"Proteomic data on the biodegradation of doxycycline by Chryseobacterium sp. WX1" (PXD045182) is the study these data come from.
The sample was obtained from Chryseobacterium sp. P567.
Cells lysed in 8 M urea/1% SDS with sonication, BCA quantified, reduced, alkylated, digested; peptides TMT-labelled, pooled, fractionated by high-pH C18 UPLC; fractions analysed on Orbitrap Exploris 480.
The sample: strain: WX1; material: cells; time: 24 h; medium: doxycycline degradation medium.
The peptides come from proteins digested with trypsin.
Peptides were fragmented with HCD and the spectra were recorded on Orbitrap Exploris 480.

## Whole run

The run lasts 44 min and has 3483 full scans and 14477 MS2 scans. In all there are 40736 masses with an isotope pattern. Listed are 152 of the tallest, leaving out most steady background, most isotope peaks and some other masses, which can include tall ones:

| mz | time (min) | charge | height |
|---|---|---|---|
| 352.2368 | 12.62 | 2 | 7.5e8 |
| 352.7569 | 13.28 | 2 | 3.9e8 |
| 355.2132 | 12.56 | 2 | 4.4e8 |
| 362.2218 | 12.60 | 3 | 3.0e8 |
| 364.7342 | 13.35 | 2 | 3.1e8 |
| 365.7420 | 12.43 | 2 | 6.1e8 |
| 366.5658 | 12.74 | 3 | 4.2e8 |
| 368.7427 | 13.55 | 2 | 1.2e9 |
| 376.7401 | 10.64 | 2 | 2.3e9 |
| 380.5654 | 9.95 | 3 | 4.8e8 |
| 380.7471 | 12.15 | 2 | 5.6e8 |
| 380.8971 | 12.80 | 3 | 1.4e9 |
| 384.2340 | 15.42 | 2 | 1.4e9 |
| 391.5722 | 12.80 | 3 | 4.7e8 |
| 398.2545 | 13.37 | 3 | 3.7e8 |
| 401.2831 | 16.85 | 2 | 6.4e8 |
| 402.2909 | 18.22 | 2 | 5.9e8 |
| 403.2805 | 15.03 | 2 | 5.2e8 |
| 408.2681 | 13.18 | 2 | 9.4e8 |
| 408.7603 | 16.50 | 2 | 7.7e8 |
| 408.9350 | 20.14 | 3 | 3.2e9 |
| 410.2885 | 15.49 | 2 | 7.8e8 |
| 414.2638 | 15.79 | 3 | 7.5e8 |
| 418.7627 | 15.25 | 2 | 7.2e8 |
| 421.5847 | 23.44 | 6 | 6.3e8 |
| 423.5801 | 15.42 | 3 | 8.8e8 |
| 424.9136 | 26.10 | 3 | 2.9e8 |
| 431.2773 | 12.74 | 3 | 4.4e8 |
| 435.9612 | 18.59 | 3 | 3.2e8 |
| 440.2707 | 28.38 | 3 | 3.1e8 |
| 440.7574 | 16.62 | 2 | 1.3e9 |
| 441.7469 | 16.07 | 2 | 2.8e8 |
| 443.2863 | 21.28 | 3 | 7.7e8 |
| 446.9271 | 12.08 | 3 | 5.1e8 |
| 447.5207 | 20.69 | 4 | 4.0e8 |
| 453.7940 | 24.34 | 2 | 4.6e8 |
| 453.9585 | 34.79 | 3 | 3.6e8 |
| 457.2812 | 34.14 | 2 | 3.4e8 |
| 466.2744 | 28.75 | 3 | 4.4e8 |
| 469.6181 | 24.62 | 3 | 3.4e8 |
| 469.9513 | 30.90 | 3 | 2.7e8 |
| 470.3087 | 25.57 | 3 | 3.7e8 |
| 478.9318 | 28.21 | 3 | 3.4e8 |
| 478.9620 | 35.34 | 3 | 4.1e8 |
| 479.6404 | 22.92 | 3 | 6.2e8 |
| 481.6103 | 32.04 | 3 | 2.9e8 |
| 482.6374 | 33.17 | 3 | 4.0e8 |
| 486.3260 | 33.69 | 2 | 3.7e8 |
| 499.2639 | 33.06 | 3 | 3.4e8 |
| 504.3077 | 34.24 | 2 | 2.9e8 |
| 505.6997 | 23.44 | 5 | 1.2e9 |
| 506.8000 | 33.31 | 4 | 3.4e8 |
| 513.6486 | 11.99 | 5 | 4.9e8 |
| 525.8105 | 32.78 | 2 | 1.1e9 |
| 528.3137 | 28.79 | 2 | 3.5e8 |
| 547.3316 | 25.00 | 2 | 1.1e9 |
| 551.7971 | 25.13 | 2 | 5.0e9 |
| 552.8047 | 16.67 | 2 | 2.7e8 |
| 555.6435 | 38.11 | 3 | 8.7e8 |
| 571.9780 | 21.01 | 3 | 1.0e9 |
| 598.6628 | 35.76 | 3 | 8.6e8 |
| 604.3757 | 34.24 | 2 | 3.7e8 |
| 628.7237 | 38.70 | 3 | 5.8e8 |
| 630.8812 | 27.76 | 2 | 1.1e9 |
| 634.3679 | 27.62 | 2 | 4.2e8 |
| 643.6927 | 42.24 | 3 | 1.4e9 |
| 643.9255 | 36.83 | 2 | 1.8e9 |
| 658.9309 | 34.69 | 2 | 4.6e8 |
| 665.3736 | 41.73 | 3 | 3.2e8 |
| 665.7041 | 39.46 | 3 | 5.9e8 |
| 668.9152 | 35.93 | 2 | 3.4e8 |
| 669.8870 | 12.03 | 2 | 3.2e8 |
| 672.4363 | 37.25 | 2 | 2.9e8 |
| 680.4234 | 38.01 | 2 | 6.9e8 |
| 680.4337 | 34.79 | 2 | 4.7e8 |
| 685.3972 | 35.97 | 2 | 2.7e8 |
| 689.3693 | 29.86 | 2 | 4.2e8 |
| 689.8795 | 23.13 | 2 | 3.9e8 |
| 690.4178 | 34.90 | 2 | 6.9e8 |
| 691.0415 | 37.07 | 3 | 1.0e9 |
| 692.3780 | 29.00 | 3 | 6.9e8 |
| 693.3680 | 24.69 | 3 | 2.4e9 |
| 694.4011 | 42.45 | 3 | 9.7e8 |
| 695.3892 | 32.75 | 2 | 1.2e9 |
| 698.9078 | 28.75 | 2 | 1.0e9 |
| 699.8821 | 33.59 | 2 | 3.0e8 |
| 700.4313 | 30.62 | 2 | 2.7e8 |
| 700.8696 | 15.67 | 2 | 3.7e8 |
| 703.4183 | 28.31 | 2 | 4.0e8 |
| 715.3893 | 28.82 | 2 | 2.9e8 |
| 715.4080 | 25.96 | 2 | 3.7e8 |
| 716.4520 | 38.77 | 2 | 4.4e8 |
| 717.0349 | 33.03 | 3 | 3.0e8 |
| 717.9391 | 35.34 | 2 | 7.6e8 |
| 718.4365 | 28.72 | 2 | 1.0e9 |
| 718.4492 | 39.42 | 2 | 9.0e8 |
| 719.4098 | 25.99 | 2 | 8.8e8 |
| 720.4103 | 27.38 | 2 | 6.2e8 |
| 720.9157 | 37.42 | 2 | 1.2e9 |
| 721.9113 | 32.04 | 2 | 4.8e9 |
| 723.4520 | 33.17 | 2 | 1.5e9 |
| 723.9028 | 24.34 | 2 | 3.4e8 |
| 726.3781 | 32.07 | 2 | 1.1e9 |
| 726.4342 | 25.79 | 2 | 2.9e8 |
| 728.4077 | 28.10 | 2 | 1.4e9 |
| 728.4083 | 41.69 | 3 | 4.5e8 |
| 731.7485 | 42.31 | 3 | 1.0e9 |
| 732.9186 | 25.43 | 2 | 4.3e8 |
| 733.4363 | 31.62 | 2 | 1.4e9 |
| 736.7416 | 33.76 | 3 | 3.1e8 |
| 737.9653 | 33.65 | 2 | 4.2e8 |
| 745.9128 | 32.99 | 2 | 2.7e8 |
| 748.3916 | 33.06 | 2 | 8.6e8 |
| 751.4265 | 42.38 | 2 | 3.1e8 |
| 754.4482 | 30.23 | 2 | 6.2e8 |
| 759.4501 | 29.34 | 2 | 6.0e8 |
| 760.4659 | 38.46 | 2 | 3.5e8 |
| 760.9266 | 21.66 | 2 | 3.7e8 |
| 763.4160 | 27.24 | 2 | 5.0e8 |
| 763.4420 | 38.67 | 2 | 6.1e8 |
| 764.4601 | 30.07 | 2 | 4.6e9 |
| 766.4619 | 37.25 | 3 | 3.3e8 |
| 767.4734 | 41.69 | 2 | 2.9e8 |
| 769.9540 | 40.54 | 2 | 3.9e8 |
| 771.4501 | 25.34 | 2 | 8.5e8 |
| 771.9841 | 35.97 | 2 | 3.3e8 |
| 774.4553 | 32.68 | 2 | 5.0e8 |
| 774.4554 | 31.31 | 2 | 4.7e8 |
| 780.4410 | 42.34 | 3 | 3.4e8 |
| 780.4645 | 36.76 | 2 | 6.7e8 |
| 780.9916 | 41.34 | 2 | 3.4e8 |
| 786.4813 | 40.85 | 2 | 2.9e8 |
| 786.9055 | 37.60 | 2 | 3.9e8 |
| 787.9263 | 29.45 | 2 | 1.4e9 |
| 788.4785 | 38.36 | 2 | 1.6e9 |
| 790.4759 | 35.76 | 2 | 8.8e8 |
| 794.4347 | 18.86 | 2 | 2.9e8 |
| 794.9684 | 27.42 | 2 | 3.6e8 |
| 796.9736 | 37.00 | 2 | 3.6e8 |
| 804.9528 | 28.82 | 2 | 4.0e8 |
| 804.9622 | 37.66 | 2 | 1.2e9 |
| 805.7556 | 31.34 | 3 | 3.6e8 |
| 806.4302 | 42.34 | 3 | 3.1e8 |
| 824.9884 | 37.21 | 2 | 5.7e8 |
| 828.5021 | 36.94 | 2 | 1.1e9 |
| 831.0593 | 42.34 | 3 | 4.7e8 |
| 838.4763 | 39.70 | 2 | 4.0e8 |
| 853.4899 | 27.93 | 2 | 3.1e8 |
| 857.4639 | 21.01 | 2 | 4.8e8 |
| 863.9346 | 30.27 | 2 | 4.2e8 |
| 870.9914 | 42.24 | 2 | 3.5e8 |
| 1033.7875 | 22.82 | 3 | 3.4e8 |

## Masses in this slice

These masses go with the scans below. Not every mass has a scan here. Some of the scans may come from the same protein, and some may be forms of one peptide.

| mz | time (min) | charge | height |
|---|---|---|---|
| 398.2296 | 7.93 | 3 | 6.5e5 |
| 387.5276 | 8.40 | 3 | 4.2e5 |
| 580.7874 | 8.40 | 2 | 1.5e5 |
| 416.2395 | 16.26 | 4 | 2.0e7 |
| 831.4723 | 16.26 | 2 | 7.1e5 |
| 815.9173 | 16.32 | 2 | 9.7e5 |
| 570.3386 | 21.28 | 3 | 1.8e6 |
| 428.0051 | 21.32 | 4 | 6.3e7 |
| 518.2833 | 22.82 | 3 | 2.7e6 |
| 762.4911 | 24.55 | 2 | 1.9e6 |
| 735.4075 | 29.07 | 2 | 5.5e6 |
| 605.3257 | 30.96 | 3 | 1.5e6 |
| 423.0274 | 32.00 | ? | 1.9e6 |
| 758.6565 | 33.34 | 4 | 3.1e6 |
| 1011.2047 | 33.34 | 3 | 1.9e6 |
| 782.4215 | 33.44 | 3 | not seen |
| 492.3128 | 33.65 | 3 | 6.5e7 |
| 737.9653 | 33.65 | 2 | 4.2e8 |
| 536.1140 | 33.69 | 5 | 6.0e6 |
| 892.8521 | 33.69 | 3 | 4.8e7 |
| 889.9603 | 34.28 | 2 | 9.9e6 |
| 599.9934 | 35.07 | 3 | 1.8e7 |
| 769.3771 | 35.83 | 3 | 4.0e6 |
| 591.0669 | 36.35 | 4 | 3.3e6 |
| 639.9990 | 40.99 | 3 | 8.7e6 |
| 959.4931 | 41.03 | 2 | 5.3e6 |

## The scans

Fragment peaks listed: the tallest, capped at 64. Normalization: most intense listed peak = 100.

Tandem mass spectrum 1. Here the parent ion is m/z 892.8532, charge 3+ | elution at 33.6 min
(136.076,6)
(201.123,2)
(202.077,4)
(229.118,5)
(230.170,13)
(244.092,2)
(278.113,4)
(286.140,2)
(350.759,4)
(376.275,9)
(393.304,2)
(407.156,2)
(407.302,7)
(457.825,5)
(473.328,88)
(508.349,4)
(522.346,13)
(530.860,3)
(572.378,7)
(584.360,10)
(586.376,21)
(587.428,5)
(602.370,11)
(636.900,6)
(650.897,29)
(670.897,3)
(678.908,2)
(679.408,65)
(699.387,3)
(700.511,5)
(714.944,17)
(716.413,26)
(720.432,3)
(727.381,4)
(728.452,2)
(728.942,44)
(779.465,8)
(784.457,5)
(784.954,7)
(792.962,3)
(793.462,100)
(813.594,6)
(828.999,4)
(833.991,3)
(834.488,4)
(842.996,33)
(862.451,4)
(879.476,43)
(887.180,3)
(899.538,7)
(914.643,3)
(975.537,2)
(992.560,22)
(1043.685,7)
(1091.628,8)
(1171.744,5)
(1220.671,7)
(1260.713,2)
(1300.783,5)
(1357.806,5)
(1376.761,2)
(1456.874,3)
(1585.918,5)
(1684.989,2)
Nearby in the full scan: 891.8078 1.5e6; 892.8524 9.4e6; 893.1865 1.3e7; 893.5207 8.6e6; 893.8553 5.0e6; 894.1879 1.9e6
Fragment matches:
376.275,y(1)
473.328,y(2)
602.370,y(3)
716.413,y(4)
879.476,y(5)
992.560,y(6)
1091.628,y(7)
1220.671,y(8)
1376.761,y(10)
587.428,b(1)
700.511,b(2)
350.759,b(2)(2+)
813.594,b(3)
407.302,b(3)(2+)
914.643,b(4)
457.825,b(4)(2+)
1043.685,b(5)
522.346,b(5)(2+)
1171.744,b(6)
586.376,b(6)(2+)
1300.783,b(7)
650.897,b(7)(2+)
1357.806,b(8)
679.408,b(8)(2+)
1456.874,b(9)
728.942,b(9)(2+)
1585.918,b(10)
793.462,b(10)(2+)
1684.989,b(11)
842.996,b(11)(2+)
899.538,b(12)(2+)
584.360,y(3)-18
699.387,y(4)-17
862.451,y(5)-17
975.537,y(6)-17
670.897,b(8)-17(2+)
720.432,b(9)-17(2+)
784.457,b(10)-18(2+)
784.954,b(10)-17(2+)
833.991,b(11)-18(2+)
834.488,b(11)-17(2+)
887.180,p-17(3+)
201.123,VE-28 internal
229.118,VE internal
244.092,NE internal
278.113,YN internal
286.140,EGV internal
407.156,YNE internal
136.076,immonium Y
230.170,cleaved tag
First choice: [TMT6plex]-K[TMT6plex]LITEQEGVEVIYNEPK[TMT6plex]
Confidence: very strong
Protein: Uncharacterized protein (EU348_13520, A0A411DU85, Chryseobacterium indologenes)

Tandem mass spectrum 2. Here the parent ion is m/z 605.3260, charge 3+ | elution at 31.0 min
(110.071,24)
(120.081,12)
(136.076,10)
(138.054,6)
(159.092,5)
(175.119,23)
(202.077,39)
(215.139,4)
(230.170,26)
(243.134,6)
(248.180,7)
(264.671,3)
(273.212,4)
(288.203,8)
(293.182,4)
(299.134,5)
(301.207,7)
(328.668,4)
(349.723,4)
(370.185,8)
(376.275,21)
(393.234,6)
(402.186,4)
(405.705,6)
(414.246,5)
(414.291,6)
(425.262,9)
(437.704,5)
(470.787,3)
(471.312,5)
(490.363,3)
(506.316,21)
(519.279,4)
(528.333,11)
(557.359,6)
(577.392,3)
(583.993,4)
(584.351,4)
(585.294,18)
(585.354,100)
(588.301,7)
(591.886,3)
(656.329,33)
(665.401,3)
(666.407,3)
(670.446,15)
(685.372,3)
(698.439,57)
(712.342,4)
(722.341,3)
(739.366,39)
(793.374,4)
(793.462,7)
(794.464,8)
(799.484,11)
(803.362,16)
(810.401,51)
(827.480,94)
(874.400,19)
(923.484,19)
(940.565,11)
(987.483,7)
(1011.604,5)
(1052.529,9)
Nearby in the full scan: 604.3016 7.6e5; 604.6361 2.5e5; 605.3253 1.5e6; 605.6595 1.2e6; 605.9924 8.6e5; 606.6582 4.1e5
Fragment matches:
175.119,y(1)
288.203,y(2)
425.262,y(3)
585.294,y(4)
656.329,y(5)
328.668,y(5)(2+)
803.362,y(6)
402.186,y(6)(2+)
874.400,y(7)
437.704,y(7)(2+)
987.483,y(8)
301.207,b(1)
414.291,b(2)
471.312,b(3)
528.333,b(4)
585.354,b(5)
698.439,b(6)
827.480,b(7)
940.565,b(8)
1011.604,b(9)
739.366,y(6)-64
370.185,y(6)-64(2+)
810.401,y(7)-64
405.705,y(7)-64(2+)
923.484,y(8)-64
1052.529,y(9)-64
273.212,a(1)
557.359,a(5)
670.446,a(6)
799.484,a(7)
583.993,p-64(3+)
215.139,LE-28 internal
243.134,LE internal
110.071,immonium H
230.170,cleaved tag
First choice: [TMT6plex]-ALGGGLELAM[Oxidation]AC[Carbamidomethyl]HIR
Confidence: very strong
Protein: Enoyl-CoA hydratase (EU348_13070, A0A411DNW8, Chryseobacterium indologenes)

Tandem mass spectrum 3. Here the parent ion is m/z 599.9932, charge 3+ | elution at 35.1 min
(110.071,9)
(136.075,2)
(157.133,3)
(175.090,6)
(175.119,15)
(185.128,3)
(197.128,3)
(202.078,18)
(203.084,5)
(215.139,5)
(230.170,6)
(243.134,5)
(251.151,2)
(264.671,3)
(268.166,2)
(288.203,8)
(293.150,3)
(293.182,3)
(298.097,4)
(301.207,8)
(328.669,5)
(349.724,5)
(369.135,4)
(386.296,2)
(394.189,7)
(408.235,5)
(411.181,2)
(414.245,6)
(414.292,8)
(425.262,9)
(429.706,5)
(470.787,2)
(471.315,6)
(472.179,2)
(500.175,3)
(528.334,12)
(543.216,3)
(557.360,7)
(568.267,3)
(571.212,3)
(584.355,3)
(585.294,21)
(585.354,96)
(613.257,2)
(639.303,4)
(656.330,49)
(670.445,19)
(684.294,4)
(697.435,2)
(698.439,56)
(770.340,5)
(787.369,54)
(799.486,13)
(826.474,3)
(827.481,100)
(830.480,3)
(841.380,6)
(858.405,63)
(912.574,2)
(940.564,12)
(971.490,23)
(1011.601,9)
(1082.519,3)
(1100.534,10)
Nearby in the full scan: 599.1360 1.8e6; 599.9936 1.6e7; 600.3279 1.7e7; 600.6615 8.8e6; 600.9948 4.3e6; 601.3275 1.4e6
Relative to scan 2, this peptide measures about 16.00 Da lighter. Recurring here: that scan's b(8), b(9), y(1), y(2), y(3), y(4), y(5) and y(5)(2+). Shifted by that mass, divided by the ion's charge: scan 2's y(6) to 787.369, y(6)(2+) to 394.189, y(7) to 858.405, y(7)(2+) to 429.706, y(8) to 971.490.
Fragment matches:
175.119,y(1)
288.203,y(2)
425.262,y(3)
585.294,y(4)
293.150,y(4)(2+)
656.330,y(5)
328.669,y(5)(2+)
787.369,y(6)
394.189,y(6)(2+)
858.405,y(7)
429.706,y(7)(2+)
971.490,y(8)
1100.534,y(9)
301.207,b(1)
414.292,b(2)
471.315,b(3)
528.334,b(4)
585.354,b(5)
698.439,b(6)
827.481,b(7)
940.564,b(8)
1011.601,b(9)
408.235,y(3)-17
568.267,y(4)-17
639.303,y(5)-17
770.340,y(6)-17
841.380,y(7)-17
1082.519,y(9)-18
386.296,a(2)
557.360,a(5)
670.445,a(6)
799.486,a(7)
912.574,a(8)
157.133,LA-28 internal
175.090,AM-28 internal
185.128,LA internal
203.084,AM internal
215.139,LE-28 internal
243.134,LE internal
251.151,HI internal
298.097,C[Carbamidomethyl]H internal
369.135,AC[Carbamidomethyl]H internal
411.181,C[Carbamidomethyl]HI internal
500.175,MAC[Carbamidomethyl]H internal
110.071,immonium H
230.170,cleaved tag
First choice: [TMT6plex]-ALGGGLELAMAC[Carbamidomethyl]HIR
Confidence: very strong
Protein: Enoyl-CoA hydratase (EU348_13070, A0A411DNW8, Chryseobacterium indologenes)

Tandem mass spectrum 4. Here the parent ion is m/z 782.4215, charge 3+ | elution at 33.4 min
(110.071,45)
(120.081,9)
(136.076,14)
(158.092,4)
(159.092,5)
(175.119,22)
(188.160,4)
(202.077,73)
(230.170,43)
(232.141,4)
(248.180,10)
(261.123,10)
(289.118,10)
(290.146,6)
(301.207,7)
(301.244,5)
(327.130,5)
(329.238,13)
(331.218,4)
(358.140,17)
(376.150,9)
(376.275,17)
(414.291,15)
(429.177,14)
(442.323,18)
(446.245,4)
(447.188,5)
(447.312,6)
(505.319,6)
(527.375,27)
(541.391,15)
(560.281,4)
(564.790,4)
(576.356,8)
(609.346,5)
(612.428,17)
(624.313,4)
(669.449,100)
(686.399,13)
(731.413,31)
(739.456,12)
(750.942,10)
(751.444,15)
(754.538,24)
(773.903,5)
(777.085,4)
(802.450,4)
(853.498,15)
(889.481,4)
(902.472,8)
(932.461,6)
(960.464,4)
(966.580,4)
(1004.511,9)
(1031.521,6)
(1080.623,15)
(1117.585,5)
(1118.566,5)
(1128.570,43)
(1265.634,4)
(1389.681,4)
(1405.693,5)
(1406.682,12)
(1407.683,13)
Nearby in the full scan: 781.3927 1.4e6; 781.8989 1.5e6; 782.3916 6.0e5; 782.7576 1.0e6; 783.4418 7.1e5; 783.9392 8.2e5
Fragment matches:
175.119,y(1)
232.141,y(2)
686.399,y(6)
902.472,y(8)
1031.521,y(9)
1128.570,y(10)
564.790,y(10)(2+)
1265.634,y(11)
301.207,b(1)
414.291,b(2)
527.375,b(3)
739.456,b(5)
853.498,b(6)
966.580,b(7)
1080.623,b(8)
609.346,b(9)(2+)
158.092,y(1)-17
624.313,y(11)-18(2+)
327.130,PN[Deamidated]N internal
110.071,immonium H
230.170,cleaved tag
First choice: [TMT6plex]-AIIPN[Deamidated]NINHPESEPMIIGR
Confidence: strong
Protein: Phosphomethylpyrimidine synthase (thiC, A0A411DNY9, Chryseobacterium indologenes)

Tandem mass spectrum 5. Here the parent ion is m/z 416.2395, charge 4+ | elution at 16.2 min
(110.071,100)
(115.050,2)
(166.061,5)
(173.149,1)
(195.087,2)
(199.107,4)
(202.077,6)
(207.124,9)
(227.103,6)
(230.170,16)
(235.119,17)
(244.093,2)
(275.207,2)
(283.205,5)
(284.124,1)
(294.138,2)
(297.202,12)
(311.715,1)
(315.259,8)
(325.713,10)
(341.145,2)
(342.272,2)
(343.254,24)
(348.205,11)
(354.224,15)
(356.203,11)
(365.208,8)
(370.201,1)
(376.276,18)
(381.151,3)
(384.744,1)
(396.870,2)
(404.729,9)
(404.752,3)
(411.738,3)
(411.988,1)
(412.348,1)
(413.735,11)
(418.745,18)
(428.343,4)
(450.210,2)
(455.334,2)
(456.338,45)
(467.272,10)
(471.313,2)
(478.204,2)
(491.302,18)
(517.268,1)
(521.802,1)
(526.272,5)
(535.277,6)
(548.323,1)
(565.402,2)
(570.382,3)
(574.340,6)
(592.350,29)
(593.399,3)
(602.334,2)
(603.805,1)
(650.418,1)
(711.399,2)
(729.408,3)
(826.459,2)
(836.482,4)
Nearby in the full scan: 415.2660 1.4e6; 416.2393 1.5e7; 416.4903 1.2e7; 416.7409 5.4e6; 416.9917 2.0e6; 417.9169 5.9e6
Fragment matches:
376.276,y(1)
491.302,y(2)
592.350,y(3)
729.408,y(4)
365.208,y(4)(2+)
826.459,y(5)
413.735,y(5)(2+)
535.277,y(8)(2+)
603.805,y(9)(2+)
343.254,b(1)
456.338,b(2)
593.399,b(3)
297.202,b(3)(2+)
650.418,b(4)
325.713,b(4)(2+)
354.224,b(5)(2+)
836.482,b(6)
418.745,b(6)(2+)
467.272,b(7)(2+)
574.340,y(3)-18
711.399,y(4)-18
356.203,y(4)-18(2+)
404.729,y(5)-18(2+)
526.272,y(8)-18(2+)
315.259,a(1)
428.343,a(2)
565.402,a(3)
411.738,p-18(4+)
411.988,p-17(4+)
115.050,GG internal
195.087,HG internal
199.107,EP-28 internal
207.124,PH-28 internal
227.103,EP internal
235.119,PH internal
244.093,GGE internal
284.124,GEP internal
341.145,GGEP internal
381.151,HGGE internal
110.071,immonium H
230.170,cleaved tag
First choice: [TMT6plex]-ILHGGEPHTDK[TMT6plex]
Confidence: very strong
Protein: Phytanoyl-CoA dioxygenase (EU348_21645, A0A411DTK6, Chryseobacterium indologenes)

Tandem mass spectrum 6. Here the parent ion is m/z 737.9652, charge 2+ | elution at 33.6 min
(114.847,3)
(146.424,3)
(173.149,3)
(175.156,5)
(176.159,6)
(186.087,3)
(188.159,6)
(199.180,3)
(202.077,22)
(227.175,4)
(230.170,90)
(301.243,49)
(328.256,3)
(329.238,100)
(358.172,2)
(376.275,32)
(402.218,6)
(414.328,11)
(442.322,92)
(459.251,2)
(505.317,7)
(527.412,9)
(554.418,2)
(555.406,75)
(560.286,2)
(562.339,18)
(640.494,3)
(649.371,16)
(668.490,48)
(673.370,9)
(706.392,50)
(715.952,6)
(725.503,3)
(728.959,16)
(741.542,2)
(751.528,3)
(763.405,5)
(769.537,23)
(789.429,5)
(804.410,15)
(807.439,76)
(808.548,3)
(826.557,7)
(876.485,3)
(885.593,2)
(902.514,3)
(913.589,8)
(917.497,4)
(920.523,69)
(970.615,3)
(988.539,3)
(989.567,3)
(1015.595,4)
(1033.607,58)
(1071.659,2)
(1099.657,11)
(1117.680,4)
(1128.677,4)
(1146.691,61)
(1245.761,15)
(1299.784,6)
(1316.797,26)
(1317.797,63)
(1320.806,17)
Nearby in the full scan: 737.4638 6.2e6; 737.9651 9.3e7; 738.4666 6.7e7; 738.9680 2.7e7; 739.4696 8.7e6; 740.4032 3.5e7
Fragment matches:
376.275,y(1)
505.317,y(2)
562.339,y(3)
649.371,y(4)
706.392,y(5)
807.439,y(6)
920.523,y(7)
1033.607,y(8)
1146.691,y(9)
329.238,b(1)
442.322,b(2)
555.406,b(3)
668.490,b(4)
769.537,b(5)
826.557,b(6)
913.589,b(7)
970.615,b(8)
1099.657,b(9)
789.429,y(6)-18
902.514,y(7)-18
1015.595,y(8)-18
1128.677,y(9)-18
751.528,b(5)-18
808.548,b(6)-18
301.243,a(1)
414.328,a(2)
527.412,a(3)
640.494,a(4)
741.542,a(5)
885.593,a(7)
1071.659,a(9)
728.959,p-18(2+)
199.180,II-28 internal
227.175,II internal
230.170,cleaved tag
First choice: [TMT6plex]-VIILTGSGEK[TMT6plex]
Confidence: strong
Could also be: [TMT6plex]-VLIITGSGEK[TMT6plex] (very weak)
I/L variants: identical fragment masses.
Protein: Enoyl-CoA hydratase (EU348_13070, A0A411DNW8, Chryseobacterium indologenes)

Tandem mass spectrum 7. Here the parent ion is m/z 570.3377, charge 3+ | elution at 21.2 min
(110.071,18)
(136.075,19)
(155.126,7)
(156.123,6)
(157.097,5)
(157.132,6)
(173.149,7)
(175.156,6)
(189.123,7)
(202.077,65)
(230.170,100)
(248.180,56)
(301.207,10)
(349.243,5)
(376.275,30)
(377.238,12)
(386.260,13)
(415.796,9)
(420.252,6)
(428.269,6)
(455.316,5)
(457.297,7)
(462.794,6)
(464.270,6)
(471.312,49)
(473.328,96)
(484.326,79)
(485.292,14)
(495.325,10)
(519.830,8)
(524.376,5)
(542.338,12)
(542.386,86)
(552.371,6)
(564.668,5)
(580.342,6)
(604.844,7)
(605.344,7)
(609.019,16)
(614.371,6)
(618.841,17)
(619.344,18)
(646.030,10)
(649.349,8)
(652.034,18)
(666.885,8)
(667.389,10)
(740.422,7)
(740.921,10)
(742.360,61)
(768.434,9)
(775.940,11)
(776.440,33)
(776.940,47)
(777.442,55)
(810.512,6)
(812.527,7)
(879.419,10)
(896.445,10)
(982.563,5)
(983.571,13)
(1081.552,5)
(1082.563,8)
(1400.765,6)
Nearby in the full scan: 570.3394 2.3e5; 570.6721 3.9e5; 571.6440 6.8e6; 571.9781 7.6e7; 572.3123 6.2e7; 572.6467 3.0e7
Fragment matches:
376.275,y(1)
473.328,y(2)
415.796,y(3)(2+)
484.326,y(4)(2+)
666.885,y(7)(2+)
377.238,b(1)
464.270,b(2)
742.360,b(4)
879.419,b(5)
618.841,b(6)(2+)
455.316,y(2)-18
614.371,y(6)-18(2+)
349.243,a(1)
110.071,immonium H
136.075,immonium Y
230.170,cleaved tag
619.344,b(6)(2+)+i
667.389,y(7)(2+)+i
First choice: [TMT6plex]-FSYDHK[TMT6plex]PK[TMT6plex]
Confidence: very strong
Protein: Phosphomethylpyrimidine synthase (thiC, A0A411DNY9, Chryseobacterium indologenes)

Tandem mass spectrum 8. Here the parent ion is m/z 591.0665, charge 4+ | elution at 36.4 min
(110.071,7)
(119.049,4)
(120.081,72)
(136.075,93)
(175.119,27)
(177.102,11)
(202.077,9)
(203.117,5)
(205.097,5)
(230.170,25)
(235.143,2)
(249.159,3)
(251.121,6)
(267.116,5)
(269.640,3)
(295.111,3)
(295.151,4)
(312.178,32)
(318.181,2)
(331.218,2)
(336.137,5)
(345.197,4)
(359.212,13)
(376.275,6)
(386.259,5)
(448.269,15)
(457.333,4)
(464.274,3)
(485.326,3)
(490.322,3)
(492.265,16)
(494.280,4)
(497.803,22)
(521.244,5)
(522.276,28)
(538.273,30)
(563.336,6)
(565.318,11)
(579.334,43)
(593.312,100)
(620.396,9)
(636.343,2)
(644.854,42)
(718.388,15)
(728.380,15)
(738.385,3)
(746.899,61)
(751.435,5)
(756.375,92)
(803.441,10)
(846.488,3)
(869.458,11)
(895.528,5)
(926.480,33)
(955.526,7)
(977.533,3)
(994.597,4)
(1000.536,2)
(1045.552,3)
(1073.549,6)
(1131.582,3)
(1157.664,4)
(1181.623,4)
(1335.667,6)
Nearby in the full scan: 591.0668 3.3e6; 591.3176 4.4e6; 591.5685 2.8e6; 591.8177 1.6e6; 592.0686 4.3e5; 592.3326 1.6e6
Fragment matches:
175.119,y(1)
312.178,y(2)
538.273,y(4)
269.640,y(4)(2+)
895.528,y(5)
448.269,y(5)(2+)
994.597,y(6)
497.803,y(6)(2+)
1157.664,y(7)
579.334,y(7)(2+)
644.854,y(8)(2+)
718.388,y(9)(2+)
746.899,y(10)(2+)
803.441,y(11)(2+)
359.212,b(1)
522.276,b(2)
593.312,b(3)
756.375,b(4)
869.458,b(5)
926.480,b(6)
1073.549,b(7)
295.151,y(2)-17
521.244,y(4)-17
636.343,y(8)-17(2+)
738.385,y(10)-17(2+)
331.218,a(1)
494.280,a(2)
565.318,a(3)
728.380,a(4)
1045.552,a(7)
177.102,GF-28 internal
205.097,GF internal
267.116,MY-28 internal
295.111,MY internal
318.181,LGF internal
336.137,GFM internal
457.333,VK[TMT6plex] internal
620.396,YVK[TMT6plex] internal
751.435,MYVK[TMT6plex] internal
110.071,immonium H
120.081,immonium F
136.075,immonium Y
230.170,cleaved tag
First choice: [TMT6plex]-EYAYLGFMYVK[TMT6plex]PEHR
Confidence: very strong
Protein: GNAT family N-acetyltransferase (EU348_01385, A0A411DHX5, Chryseobacterium indologenes)

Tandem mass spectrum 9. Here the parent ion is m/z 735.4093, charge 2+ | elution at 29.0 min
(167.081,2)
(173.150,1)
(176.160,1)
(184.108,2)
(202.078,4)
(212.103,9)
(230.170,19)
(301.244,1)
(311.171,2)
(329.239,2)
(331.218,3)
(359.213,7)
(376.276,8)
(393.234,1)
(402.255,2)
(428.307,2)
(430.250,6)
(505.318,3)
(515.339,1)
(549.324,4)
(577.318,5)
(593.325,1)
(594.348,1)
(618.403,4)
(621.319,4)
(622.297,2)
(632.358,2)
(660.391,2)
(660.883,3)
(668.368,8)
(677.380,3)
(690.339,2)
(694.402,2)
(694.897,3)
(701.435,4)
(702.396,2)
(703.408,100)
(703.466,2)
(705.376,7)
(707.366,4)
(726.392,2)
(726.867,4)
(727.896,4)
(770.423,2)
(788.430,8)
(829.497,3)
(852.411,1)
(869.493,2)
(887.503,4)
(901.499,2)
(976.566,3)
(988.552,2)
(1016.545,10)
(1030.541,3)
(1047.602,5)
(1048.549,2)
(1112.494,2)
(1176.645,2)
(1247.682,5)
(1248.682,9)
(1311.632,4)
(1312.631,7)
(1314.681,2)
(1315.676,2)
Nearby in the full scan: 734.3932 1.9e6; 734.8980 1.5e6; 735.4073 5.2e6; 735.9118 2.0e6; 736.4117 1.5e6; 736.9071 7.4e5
Fragment matches:
376.276,y(1)
505.318,y(2)
618.403,y(3)
359.213,b(1)
430.250,b(2)
577.318,b(3)
705.376,b(4)
852.411,b(5)
701.435,y(4)-64
829.497,y(5)-64
976.566,y(6)-64
1047.602,y(7)-64
901.499,b(6)-64
1030.541,b(7)-64
331.218,a(1)
402.255,a(2)
549.324,a(3)
677.380,a(4)
703.408,p-64(2+)
230.170,cleaved tag
First choice: [TMT6plex]-EAFQM[Oxidation]LEK[TMT6plex]
Confidence: very strong
Protein: Isopenicillin N synthase family oxygenase (EU348_13825, A0A411DPB5, Chryseobacterium indologenes)

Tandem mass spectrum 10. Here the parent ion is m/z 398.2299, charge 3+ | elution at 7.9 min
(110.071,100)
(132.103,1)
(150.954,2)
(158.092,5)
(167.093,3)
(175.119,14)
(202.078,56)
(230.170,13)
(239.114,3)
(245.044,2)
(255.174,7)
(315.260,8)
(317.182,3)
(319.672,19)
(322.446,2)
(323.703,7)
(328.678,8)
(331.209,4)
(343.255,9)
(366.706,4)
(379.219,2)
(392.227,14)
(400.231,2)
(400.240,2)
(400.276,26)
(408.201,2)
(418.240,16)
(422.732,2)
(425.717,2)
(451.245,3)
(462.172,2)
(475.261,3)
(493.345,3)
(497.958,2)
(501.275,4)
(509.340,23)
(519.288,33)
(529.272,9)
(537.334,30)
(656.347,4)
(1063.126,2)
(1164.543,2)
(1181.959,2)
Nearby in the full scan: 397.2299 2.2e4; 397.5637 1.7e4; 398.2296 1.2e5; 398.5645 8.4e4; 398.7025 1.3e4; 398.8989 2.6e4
Fragment matches:
175.119,y(1)
331.209,y(3)
418.240,y(4)
519.288,y(5)
656.347,y(6)
328.678,y(6)(2+)
425.717,y(8)(2+)
343.255,b(1)
400.276,b(2)
537.334,b(3)
158.092,y(1)-17
400.231,y(4)-18
501.275,y(5)-18
319.672,y(6)-18(2+)
379.219,b(5)-18(2+)
422.732,b(6)-18(2+)
451.245,b(7)-18(2+)
315.260,a(1)
509.340,a(3)
392.227,p-18(3+)
239.114,HT internal
110.071,immonium H
230.170,cleaved tag
First choice: [TMT6plex]-IGHHTSGVR
Confidence: very strong
Protein: 3-methyl-2-oxobutanoate dehydrogenase (2-methylpropanoyl-transferring) (EU348_08400, A0A411DLE1, Chryseobacterium indologenes)

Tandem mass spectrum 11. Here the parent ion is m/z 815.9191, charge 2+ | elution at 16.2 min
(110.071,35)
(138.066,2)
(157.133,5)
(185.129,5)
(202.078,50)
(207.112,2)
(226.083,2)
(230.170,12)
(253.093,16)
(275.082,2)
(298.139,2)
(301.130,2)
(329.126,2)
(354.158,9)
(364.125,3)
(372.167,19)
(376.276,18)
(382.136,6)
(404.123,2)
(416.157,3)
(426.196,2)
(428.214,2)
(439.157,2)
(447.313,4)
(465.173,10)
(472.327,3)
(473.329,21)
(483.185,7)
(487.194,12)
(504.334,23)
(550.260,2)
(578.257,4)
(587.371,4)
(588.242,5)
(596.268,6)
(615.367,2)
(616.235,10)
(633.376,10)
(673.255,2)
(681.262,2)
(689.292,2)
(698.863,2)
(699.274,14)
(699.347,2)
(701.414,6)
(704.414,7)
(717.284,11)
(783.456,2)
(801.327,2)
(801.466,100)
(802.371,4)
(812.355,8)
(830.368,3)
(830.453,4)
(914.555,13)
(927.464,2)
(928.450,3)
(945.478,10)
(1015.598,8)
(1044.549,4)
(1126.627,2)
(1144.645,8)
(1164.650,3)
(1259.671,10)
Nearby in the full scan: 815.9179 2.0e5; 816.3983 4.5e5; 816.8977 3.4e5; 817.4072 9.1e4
Fragment matches:
376.276,y(1)
447.313,y(2)
504.334,y(3)
633.376,y(4)
704.414,y(5)
801.466,y(6)
914.555,y(7)
1015.598,y(8)
1144.645,y(9)
1259.671,y(10)
698.863,y(11)(2+)
372.167,b(3)
487.194,b(4)
616.235,b(5)
717.284,b(6)
830.368,b(7)
615.367,y(4)-18
783.456,y(6)-18
1126.627,y(9)-18
354.158,b(3)-18
699.274,b(6)-18
812.355,b(7)-18
207.112,a(2)
588.242,a(5)
689.292,a(6)
802.371,a(7)
253.093,HD internal
298.139,PAE internal
301.130,YH internal
364.125,HDE-18 internal
382.136,HDE internal
416.157,YHD internal
426.196,PAEGA internal
483.185,HDET internal
110.071,immonium H
230.170,cleaved tag
First choice: AYHDETLPAEGAK[TMT6plex]
Confidence: very strong
Protein: Phosphomethylpyrimidine synthase (thiC, A0A411DNY9, Chryseobacterium indologenes)

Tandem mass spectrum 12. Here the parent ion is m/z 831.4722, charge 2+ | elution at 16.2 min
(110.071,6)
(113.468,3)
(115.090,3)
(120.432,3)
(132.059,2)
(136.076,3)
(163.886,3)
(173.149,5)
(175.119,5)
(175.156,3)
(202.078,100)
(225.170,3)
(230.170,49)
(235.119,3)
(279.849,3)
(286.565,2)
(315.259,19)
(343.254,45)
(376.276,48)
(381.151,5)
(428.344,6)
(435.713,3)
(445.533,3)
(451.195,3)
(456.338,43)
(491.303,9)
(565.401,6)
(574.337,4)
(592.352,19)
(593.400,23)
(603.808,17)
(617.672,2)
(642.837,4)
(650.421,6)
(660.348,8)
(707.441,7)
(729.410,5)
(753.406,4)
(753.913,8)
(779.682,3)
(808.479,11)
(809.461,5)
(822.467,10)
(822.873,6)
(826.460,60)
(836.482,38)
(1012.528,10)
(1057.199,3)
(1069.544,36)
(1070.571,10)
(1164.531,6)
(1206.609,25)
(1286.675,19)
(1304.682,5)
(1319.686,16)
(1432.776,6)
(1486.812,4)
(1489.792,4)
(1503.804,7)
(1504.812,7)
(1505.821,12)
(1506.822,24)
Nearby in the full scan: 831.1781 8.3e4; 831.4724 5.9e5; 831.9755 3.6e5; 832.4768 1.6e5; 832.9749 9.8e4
Same neutral mass as scan 5, in a different charge state and at about the same time. Recurring here: scan 5's b(4), b(6), y(1), y(2), y(3), y(4), y(5) and y(9)(2+).
Fragment matches:
376.276,y(1)
491.303,y(2)
592.352,y(3)
729.410,y(4)
826.460,y(5)
1012.528,y(7)
1069.544,y(8)
1206.609,y(9)
603.808,y(9)(2+)
1319.686,y(10)
660.348,y(10)(2+)
343.254,b(1)
456.338,b(2)
593.400,b(3)
650.421,b(4)
707.441,b(5)
836.482,b(6)
1286.675,b(10)
574.337,y(3)-18
315.259,a(1)
428.344,a(2)
565.401,a(3)
822.467,p-18(2+)
235.119,PH internal
381.151,HGGE internal
451.195,PHTD internal
110.071,immonium H
230.170,cleaved tag
First choice: [TMT6plex]-ILHGGEPHTDK[TMT6plex]
Confidence: very strong
Protein: Phytanoyl-CoA dioxygenase (EU348_21645, A0A411DTK6, Chryseobacterium indologenes)

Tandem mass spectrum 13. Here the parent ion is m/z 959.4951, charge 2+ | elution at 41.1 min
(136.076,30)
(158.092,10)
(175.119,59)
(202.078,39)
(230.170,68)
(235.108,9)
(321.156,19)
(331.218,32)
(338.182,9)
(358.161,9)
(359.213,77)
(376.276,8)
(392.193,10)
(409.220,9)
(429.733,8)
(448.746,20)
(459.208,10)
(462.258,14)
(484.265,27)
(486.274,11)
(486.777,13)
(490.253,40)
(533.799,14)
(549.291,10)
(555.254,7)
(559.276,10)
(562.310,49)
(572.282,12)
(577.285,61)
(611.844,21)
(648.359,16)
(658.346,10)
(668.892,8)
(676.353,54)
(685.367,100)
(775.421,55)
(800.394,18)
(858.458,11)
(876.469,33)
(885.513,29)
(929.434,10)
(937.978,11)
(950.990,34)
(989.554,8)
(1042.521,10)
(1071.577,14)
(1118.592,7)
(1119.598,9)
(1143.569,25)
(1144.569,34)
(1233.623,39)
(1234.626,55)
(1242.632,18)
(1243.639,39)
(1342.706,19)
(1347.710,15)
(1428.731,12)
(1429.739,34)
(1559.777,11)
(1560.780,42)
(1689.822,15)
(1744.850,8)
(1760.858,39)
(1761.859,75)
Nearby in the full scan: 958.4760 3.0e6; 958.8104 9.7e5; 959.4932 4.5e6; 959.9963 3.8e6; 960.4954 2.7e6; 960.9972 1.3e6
Fragment matches:
175.119,y(1)
338.182,y(2)
409.220,y(3)
572.282,y(4)
685.367,y(5)
800.394,y(6)
929.434,y(7)
1042.521,y(8)
1143.569,y(9)
1242.632,y(10)
1428.731,y(12)
1559.777,y(13)
359.213,b(1)
490.253,b(2)
577.285,b(3)
676.353,b(4)
775.421,b(5)
876.469,b(6)
989.554,b(7)
1118.592,b(8)
1233.623,b(9)
158.092,y(1)-17
321.156,y(2)-17
392.193,y(3)-17
555.254,y(4)-17
559.276,b(3)-18
658.346,b(4)-18
858.458,b(6)-18
331.218,a(1)
462.258,a(2)
549.291,a(3)
648.359,a(4)
950.990,p-17(2+)
235.108,YA internal
358.161,IED internal
459.208,TIED internal
136.076,immonium Y
230.170,cleaved tag
1119.598,b(8)+i
1144.569,y(9)+i
1234.626,b(9)+i
First choice: [TMT6plex]-EMSVVTIEDIYAYR
Confidence: very strong
Protein: 3,4-dihydroxy-2-butanone 4-phosphate synthase (ribB, A0A411DHN8, Chryseobacterium indologenes)

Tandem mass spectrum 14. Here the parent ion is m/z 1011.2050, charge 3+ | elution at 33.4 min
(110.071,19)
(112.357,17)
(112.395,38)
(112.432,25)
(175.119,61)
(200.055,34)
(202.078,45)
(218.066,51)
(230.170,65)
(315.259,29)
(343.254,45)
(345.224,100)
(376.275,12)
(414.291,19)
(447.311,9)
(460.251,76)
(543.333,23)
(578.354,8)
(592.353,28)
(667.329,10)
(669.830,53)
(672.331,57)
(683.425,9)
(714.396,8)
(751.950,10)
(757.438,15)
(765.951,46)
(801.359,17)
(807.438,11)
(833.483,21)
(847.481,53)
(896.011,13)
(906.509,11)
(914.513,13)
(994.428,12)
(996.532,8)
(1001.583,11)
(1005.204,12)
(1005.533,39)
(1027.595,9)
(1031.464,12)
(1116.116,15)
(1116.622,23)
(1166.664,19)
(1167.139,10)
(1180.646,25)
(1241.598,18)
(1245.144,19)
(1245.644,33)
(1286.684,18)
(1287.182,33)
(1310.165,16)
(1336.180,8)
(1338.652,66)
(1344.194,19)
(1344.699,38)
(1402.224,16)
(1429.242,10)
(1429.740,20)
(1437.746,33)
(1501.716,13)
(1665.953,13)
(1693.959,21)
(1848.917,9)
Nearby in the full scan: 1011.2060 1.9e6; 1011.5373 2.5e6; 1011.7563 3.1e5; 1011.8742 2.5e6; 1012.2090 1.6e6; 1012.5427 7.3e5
Fragment matches:
175.119,y(1)
345.224,y(3)
460.251,y(4)
672.331,y(6)
1031.464,y(9)
1241.598,y(11)
1338.652,y(12)
669.830,y(12)(2+)
1501.716,y(13)
1848.917,y(16)
1245.144,y(22)(2+)
343.254,b(1)
414.291,b(2)
543.333,b(3)
714.396,b(5)
914.513,b(7)
1027.595,b(8)
592.353,b(9)(2+)
765.951,b(12)(2+)
1693.959,b(13)
847.481,b(13)(2+)
896.011,b(14)(2+)
1116.116,b(18)(2+)
1180.646,b(19)(2+)
1286.684,b(21)(2+)
1344.194,b(22)(2+)
1429.242,b(24)(2+)
1336.180,y(24)-18(2+)
1166.664,b(9)-17
757.438,b(12)-17(2+)
315.259,a(1)
1665.953,a(13)
1005.204,p-18(3+)
1005.533,p-17(3+)
667.329,PPITEE internal
110.071,immonium H
230.170,cleaved tag
1116.622,b(18)(2+)+i
1245.644,y(22)(2+)+i
1287.182,b(21)(2+)+i
1344.699,b(22)(2+)+i
1429.740,b(24)(2+)+i
First choice: [TMT6plex]-IAEGNSILRPIHYPPITEEPDDAVR
Confidence: very strong
Protein: Isopenicillin N synthase family oxygenase (EU348_13825, A0A411DPB5, Chryseobacterium indologenes)

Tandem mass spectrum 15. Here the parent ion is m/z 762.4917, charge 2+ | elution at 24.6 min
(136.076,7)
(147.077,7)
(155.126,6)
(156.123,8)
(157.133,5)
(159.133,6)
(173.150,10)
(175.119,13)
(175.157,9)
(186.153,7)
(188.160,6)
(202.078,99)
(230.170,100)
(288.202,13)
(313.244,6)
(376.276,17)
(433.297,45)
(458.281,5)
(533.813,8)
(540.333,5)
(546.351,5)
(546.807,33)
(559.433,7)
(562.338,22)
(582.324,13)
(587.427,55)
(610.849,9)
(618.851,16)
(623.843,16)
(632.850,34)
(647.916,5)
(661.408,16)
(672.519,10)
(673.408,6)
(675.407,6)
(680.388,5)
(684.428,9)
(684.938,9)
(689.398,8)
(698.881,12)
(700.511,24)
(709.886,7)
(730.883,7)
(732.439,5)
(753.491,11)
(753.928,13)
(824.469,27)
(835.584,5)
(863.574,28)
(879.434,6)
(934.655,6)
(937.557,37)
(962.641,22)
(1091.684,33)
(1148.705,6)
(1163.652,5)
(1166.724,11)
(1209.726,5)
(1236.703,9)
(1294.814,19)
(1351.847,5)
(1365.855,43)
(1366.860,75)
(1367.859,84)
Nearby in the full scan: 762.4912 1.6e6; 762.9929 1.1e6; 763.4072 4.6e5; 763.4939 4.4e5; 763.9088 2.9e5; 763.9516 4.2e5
Fragment matches:
376.276,y(1)
433.297,y(2)
562.338,y(3)
661.408,y(4)
824.469,y(5)
937.557,y(6)
587.427,b(1)
700.511,b(2)
863.574,b(3)
962.641,b(4)
1091.684,b(5)
546.351,b(5)(2+)
1148.705,b(6)
559.433,a(1)
672.519,a(2)
835.584,a(3)
753.491,p-18(2+)
136.076,immonium Y
230.170,cleaved tag
First choice: [TMT6plex]-K[TMT6plex]IYVEGK[TMT6plex]
Confidence: very strong
Protein: Phosphomethylpyrimidine synthase (thiC, A0A411DNY9, Chryseobacterium indologenes)

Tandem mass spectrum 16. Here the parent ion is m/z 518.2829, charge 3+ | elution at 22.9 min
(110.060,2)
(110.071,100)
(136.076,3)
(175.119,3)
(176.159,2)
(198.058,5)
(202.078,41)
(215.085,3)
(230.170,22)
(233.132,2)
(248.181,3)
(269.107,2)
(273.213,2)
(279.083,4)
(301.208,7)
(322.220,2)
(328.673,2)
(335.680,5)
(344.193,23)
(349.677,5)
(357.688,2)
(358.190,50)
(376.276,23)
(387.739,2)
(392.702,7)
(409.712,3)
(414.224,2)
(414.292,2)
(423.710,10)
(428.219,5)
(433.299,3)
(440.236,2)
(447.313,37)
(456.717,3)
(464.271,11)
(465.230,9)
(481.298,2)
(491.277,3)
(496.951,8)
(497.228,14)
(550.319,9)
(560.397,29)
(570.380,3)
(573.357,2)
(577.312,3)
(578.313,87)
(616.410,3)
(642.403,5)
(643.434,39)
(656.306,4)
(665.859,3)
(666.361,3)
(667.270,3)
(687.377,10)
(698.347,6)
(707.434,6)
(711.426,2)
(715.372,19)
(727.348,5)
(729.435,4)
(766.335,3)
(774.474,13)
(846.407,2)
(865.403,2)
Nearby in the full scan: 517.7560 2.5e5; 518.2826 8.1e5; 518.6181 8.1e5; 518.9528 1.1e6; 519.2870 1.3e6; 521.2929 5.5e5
Fragment matches:
376.276,y(1)
447.313,y(2)
560.397,y(3)
707.434,y(4)
301.208,b(1)
464.271,b(2)
578.313,b(3)
715.372,b(4)
358.190,b(4)(2+)
846.407,b(5)
423.710,b(5)(2+)
497.228,b(6)(2+)
643.434,y(4)-64
774.474,y(5)-64
698.347,b(4)-17
349.677,b(4)-17(2+)
273.213,a(1)
550.319,a(3)
687.377,a(4)
496.951,p-64(3+)
269.107,HM internal
279.083,MM[Oxidation] internal
110.071,immonium H
136.076,immonium Y
230.170,cleaved tag
First choice: [TMT6plex]-AYNHMM[Oxidation]LAK[TMT6plex]
Confidence: very strong
Protein: 3-methyl-2-oxobutanoate dehydrogenase (2-methylpropanoyl-transferring) (EU348_08400, A0A411DLE1, Chryseobacterium indologenes)

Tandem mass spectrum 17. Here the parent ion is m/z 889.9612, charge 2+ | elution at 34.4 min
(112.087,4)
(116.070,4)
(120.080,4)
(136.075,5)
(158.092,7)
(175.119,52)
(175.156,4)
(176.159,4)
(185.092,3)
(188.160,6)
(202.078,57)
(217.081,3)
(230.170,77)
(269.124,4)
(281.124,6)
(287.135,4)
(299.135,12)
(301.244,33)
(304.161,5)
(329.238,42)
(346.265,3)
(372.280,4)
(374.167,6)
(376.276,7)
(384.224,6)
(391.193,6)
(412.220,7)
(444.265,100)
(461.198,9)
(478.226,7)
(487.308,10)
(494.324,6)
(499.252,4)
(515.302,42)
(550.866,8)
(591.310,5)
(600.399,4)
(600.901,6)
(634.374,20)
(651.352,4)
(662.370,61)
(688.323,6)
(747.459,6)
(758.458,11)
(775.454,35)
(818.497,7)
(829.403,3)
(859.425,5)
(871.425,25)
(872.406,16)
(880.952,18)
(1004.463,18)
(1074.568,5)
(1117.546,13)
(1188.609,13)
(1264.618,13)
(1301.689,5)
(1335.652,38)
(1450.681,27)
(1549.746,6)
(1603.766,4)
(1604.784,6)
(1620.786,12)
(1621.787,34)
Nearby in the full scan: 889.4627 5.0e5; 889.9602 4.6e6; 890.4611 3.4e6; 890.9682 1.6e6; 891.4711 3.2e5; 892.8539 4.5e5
Fragment matches:
175.119,y(1)
304.161,y(2)
391.193,y(3)
478.226,y(4)
591.310,y(5)
1004.463,y(9)
1117.546,y(10)
1264.618,y(11)
1335.652,y(12)
1450.681,y(13)
329.238,b(1)
444.265,b(2)
515.302,b(3)
662.370,b(4)
775.454,b(5)
1074.568,b(8)
1188.609,b(9)
1301.689,b(10)
158.092,y(1)-17
287.135,y(2)-17
374.167,y(3)-17
461.198,y(4)-17
688.323,y(6)-17
871.425,y(8)-18
872.406,y(8)-17
301.244,a(1)
487.308,a(3)
634.374,a(4)
747.459,a(5)
880.952,p-18(2+)
185.092,PS internal
217.081,SE internal
281.124,PSN-18 internal
299.135,PSN internal
412.220,PSNI internal
499.252,PSNIS internal
112.087,immonium R-17
120.080,immonium F
230.170,cleaved tag
First choice: [TMT6plex]-VDAFIDPSNISSER
Confidence: very strong
Protein: N-acetyltransferase (EU348_18800, A0A411DRW2, Chryseobacterium indologenes)

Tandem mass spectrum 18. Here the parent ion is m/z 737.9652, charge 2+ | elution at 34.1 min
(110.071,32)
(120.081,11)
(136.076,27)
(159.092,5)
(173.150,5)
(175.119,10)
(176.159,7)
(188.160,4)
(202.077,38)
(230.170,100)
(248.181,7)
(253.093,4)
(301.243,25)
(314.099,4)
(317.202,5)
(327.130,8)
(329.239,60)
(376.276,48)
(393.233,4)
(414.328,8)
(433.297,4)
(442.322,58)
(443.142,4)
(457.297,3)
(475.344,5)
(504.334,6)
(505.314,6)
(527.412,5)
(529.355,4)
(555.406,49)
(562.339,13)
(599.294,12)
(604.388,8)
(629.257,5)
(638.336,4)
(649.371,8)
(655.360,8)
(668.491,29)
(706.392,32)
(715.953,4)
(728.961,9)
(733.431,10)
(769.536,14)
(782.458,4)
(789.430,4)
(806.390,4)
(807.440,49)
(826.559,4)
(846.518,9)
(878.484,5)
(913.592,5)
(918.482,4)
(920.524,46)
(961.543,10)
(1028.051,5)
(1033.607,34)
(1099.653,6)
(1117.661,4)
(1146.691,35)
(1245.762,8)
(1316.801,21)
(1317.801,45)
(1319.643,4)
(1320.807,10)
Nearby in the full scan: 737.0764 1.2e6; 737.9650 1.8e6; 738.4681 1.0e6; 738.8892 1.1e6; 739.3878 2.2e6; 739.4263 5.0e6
Same precursor as scan 6. Shared peaks include scan 6's y(2), y(3), y(4), y(5), y(6), y(7), y(8) and y(9).
Fragment matches:
376.276,y(1)
505.314,y(2)
562.339,y(3)
649.371,y(4)
706.392,y(5)
807.440,y(6)
920.524,y(7)
1033.607,y(8)
1146.691,y(9)
329.239,b(1)
442.322,b(2)
555.406,b(3)
668.491,b(4)
769.536,b(5)
826.559,b(6)
913.592,b(7)
1099.653,b(9)
789.430,y(6)-18
301.243,a(1)
414.328,a(2)
527.412,a(3)
728.961,p-18(2+)
230.170,cleaved tag
First choice: [TMT6plex]-VIILTGSGEK[TMT6plex]
Confidence: strong
Could also be: [TMT6plex]-VLIITGSGEK[TMT6plex] (very weak)
I/L variants: identical fragment masses.
Protein: Enoyl-CoA hydratase (EU348_13070, A0A411DNW8, Chryseobacterium indologenes)

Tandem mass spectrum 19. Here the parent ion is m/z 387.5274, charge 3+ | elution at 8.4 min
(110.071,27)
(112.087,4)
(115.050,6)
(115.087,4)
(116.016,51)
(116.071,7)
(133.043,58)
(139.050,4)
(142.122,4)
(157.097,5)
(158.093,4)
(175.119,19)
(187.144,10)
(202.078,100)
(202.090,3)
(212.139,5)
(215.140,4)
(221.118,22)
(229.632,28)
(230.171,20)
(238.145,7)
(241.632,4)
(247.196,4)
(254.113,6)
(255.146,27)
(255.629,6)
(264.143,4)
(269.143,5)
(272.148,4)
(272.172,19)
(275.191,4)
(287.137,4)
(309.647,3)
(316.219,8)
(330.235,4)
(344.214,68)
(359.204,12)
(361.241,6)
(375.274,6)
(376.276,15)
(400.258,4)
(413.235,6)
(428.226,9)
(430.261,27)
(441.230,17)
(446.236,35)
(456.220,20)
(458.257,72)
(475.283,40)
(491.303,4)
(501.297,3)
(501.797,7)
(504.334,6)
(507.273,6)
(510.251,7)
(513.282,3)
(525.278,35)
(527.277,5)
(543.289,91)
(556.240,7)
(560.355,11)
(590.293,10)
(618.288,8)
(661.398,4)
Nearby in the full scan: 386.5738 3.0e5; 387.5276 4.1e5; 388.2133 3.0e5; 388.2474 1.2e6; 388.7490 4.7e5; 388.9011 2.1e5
Fragment matches:
175.119,y(1)
272.172,y(2)
359.204,y(3)
446.236,y(4)
543.289,y(5)
272.148,y(5)(2+)
344.214,b(1)
458.257,b(2)
618.288,b(3)
158.093,y(1)-17
255.146,y(2)-17
428.226,y(4)-18
525.278,y(5)-18
441.230,b(2)-17
316.219,a(1)
430.261,a(2)
590.293,a(3)
112.087,immonium R-17
133.043,immonium C(cam)
230.171,cleaved tag
First choice: [TMT6plex]-NNC[Carbamidomethyl]PSSPR
Confidence: very strong
Protein: Large ribosomal subunit protein uL22 (rplV, A0A0N0ZX59, Chryseobacterium indologenes)

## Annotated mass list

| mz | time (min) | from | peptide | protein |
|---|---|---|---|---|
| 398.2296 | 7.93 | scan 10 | [TMT6plex]-IGHHTSGVR | 3-methyl-2-oxobutanoate dehydrogenase (2-methylpropanoyl-transferring) (A0A411DLE1) |
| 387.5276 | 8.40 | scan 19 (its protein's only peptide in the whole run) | [TMT6plex]-NNC[Carbamidomethyl]PSSPR | rplV (rests on one peptide) |
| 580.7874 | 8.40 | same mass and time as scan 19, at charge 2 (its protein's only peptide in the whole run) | [TMT6plex]-NNC[Carbamidomethyl]PSSPR | rplV (rests on one peptide) |
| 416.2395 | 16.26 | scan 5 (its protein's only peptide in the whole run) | [TMT6plex]-ILHGGEPHTDK[TMT6plex] | Phytanoyl-CoA dioxygenase (A0A411DTK6) (rests on one peptide) |
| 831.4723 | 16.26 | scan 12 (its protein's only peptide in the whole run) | [TMT6plex]-ILHGGEPHTDK[TMT6plex] | Phytanoyl-CoA dioxygenase (A0A411DTK6) (rests on one peptide) |
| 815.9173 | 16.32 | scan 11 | AYHDETLPAEGAK[TMT6plex] | thiC |
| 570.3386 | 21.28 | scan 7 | [TMT6plex]-FSYDHK[TMT6plex]PK[TMT6plex] | thiC |
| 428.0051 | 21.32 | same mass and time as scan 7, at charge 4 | [TMT6plex]-FSYDHK[TMT6plex]PK[TMT6plex] | thiC |
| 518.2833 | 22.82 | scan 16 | [TMT6plex]-AYNHMM[Oxidation]LAK[TMT6plex] | 3-methyl-2-oxobutanoate dehydrogenase (2-methylpropanoyl-transferring) (A0A411DLE1) |
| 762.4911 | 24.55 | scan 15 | [TMT6plex]-K[TMT6plex]IYVEGK[TMT6plex] | thiC |
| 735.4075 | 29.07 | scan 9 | [TMT6plex]-EAFQM[Oxidation]LEK[TMT6plex] | Isopenicillin N synthase family oxygenase (A0A411DPB5) |
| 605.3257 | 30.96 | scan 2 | [TMT6plex]-ALGGGLELAM[Oxidation]AC[Carbamidomethyl]HIR | Enoyl-CoA hydratase (A0A411DNW8) |
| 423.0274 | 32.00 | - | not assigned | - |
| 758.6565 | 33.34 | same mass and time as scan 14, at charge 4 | [TMT6plex]-IAEGNSILRPIHYPPITEEPDDAVR | Isopenicillin N synthase family oxygenase (A0A411DPB5) |
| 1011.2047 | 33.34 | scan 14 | [TMT6plex]-IAEGNSILRPIHYPPITEEPDDAVR | Isopenicillin N synthase family oxygenase (A0A411DPB5) |
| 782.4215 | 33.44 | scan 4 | [TMT6plex]-AIIPN[Deamidated]NINHPESEPMIIGR | thiC |
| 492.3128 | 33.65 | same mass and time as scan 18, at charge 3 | [TMT6plex]-VIILTGSGEK[TMT6plex] | Enoyl-CoA hydratase (A0A411DNW8) |
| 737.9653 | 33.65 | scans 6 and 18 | [TMT6plex]-VIILTGSGEK[TMT6plex] | Enoyl-CoA hydratase (A0A411DNW8) |
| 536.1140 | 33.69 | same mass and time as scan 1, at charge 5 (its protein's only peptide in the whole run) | [TMT6plex]-K[TMT6plex]LITEQEGVEVIYNEPK[TMT6plex] | Uncharacterized protein (A0A411DU85) (rests on one peptide) |
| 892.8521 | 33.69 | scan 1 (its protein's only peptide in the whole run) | [TMT6plex]-K[TMT6plex]LITEQEGVEVIYNEPK[TMT6plex] | Uncharacterized protein (A0A411DU85) (rests on one peptide) |
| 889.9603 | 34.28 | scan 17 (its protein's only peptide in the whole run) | [TMT6plex]-VDAFIDPSNISSER | N-acetyltransferase (A0A411DRW2) (rests on one peptide) |
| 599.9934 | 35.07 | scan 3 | [TMT6plex]-ALGGGLELAMAC[Carbamidomethyl]HIR | Enoyl-CoA hydratase (A0A411DNW8) |
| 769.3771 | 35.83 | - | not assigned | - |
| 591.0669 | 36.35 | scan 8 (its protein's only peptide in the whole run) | [TMT6plex]-EYAYLGFMYVK[TMT6plex]PEHR | GNAT family N-acetyltransferase (A0A411DHX5) (rests on one peptide) |
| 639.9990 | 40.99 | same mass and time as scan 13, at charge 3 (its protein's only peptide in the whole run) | [TMT6plex]-EMSVVTIEDIYAYR | ribB (rests on one peptide) |
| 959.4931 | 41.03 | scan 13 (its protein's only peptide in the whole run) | [TMT6plex]-EMSVVTIEDIYAYR | ribB (rests on one peptide) |

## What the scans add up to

- Scans 2, 3, 6 and 18: 2 peptides of Enoyl-CoA hydratase (EU348_13070, A0A411DNW8, Chryseobacterium indologenes). These scans cover residues 51-60 and 109-123 of its 255 residues.
- Scans 4, 7, 11 and 15: 4 peptides of Phosphomethylpyrimidine synthase (thiC, A0A411DNY9, Chryseobacterium indologenes). These scans cover residues 15-21, 111-118, 194-212 and 546-558 of its 603 residues.
- Scans 9 and 14: 2 peptides of Isopenicillin N synthase family oxygenase (EU348_13825, A0A411DPB5, Chryseobacterium indologenes). These scans cover residues 135-142 and 166-190 of its 316 residues.
- Scans 10 and 16: 2 peptides of 3-methyl-2-oxobutanoate dehydrogenase (2-methylpropanoyl-transferring) (EU348_08400, A0A411DLE1, Chryseobacterium indologenes). These scans cover residues 17-25 and 256-264 of its 690 residues.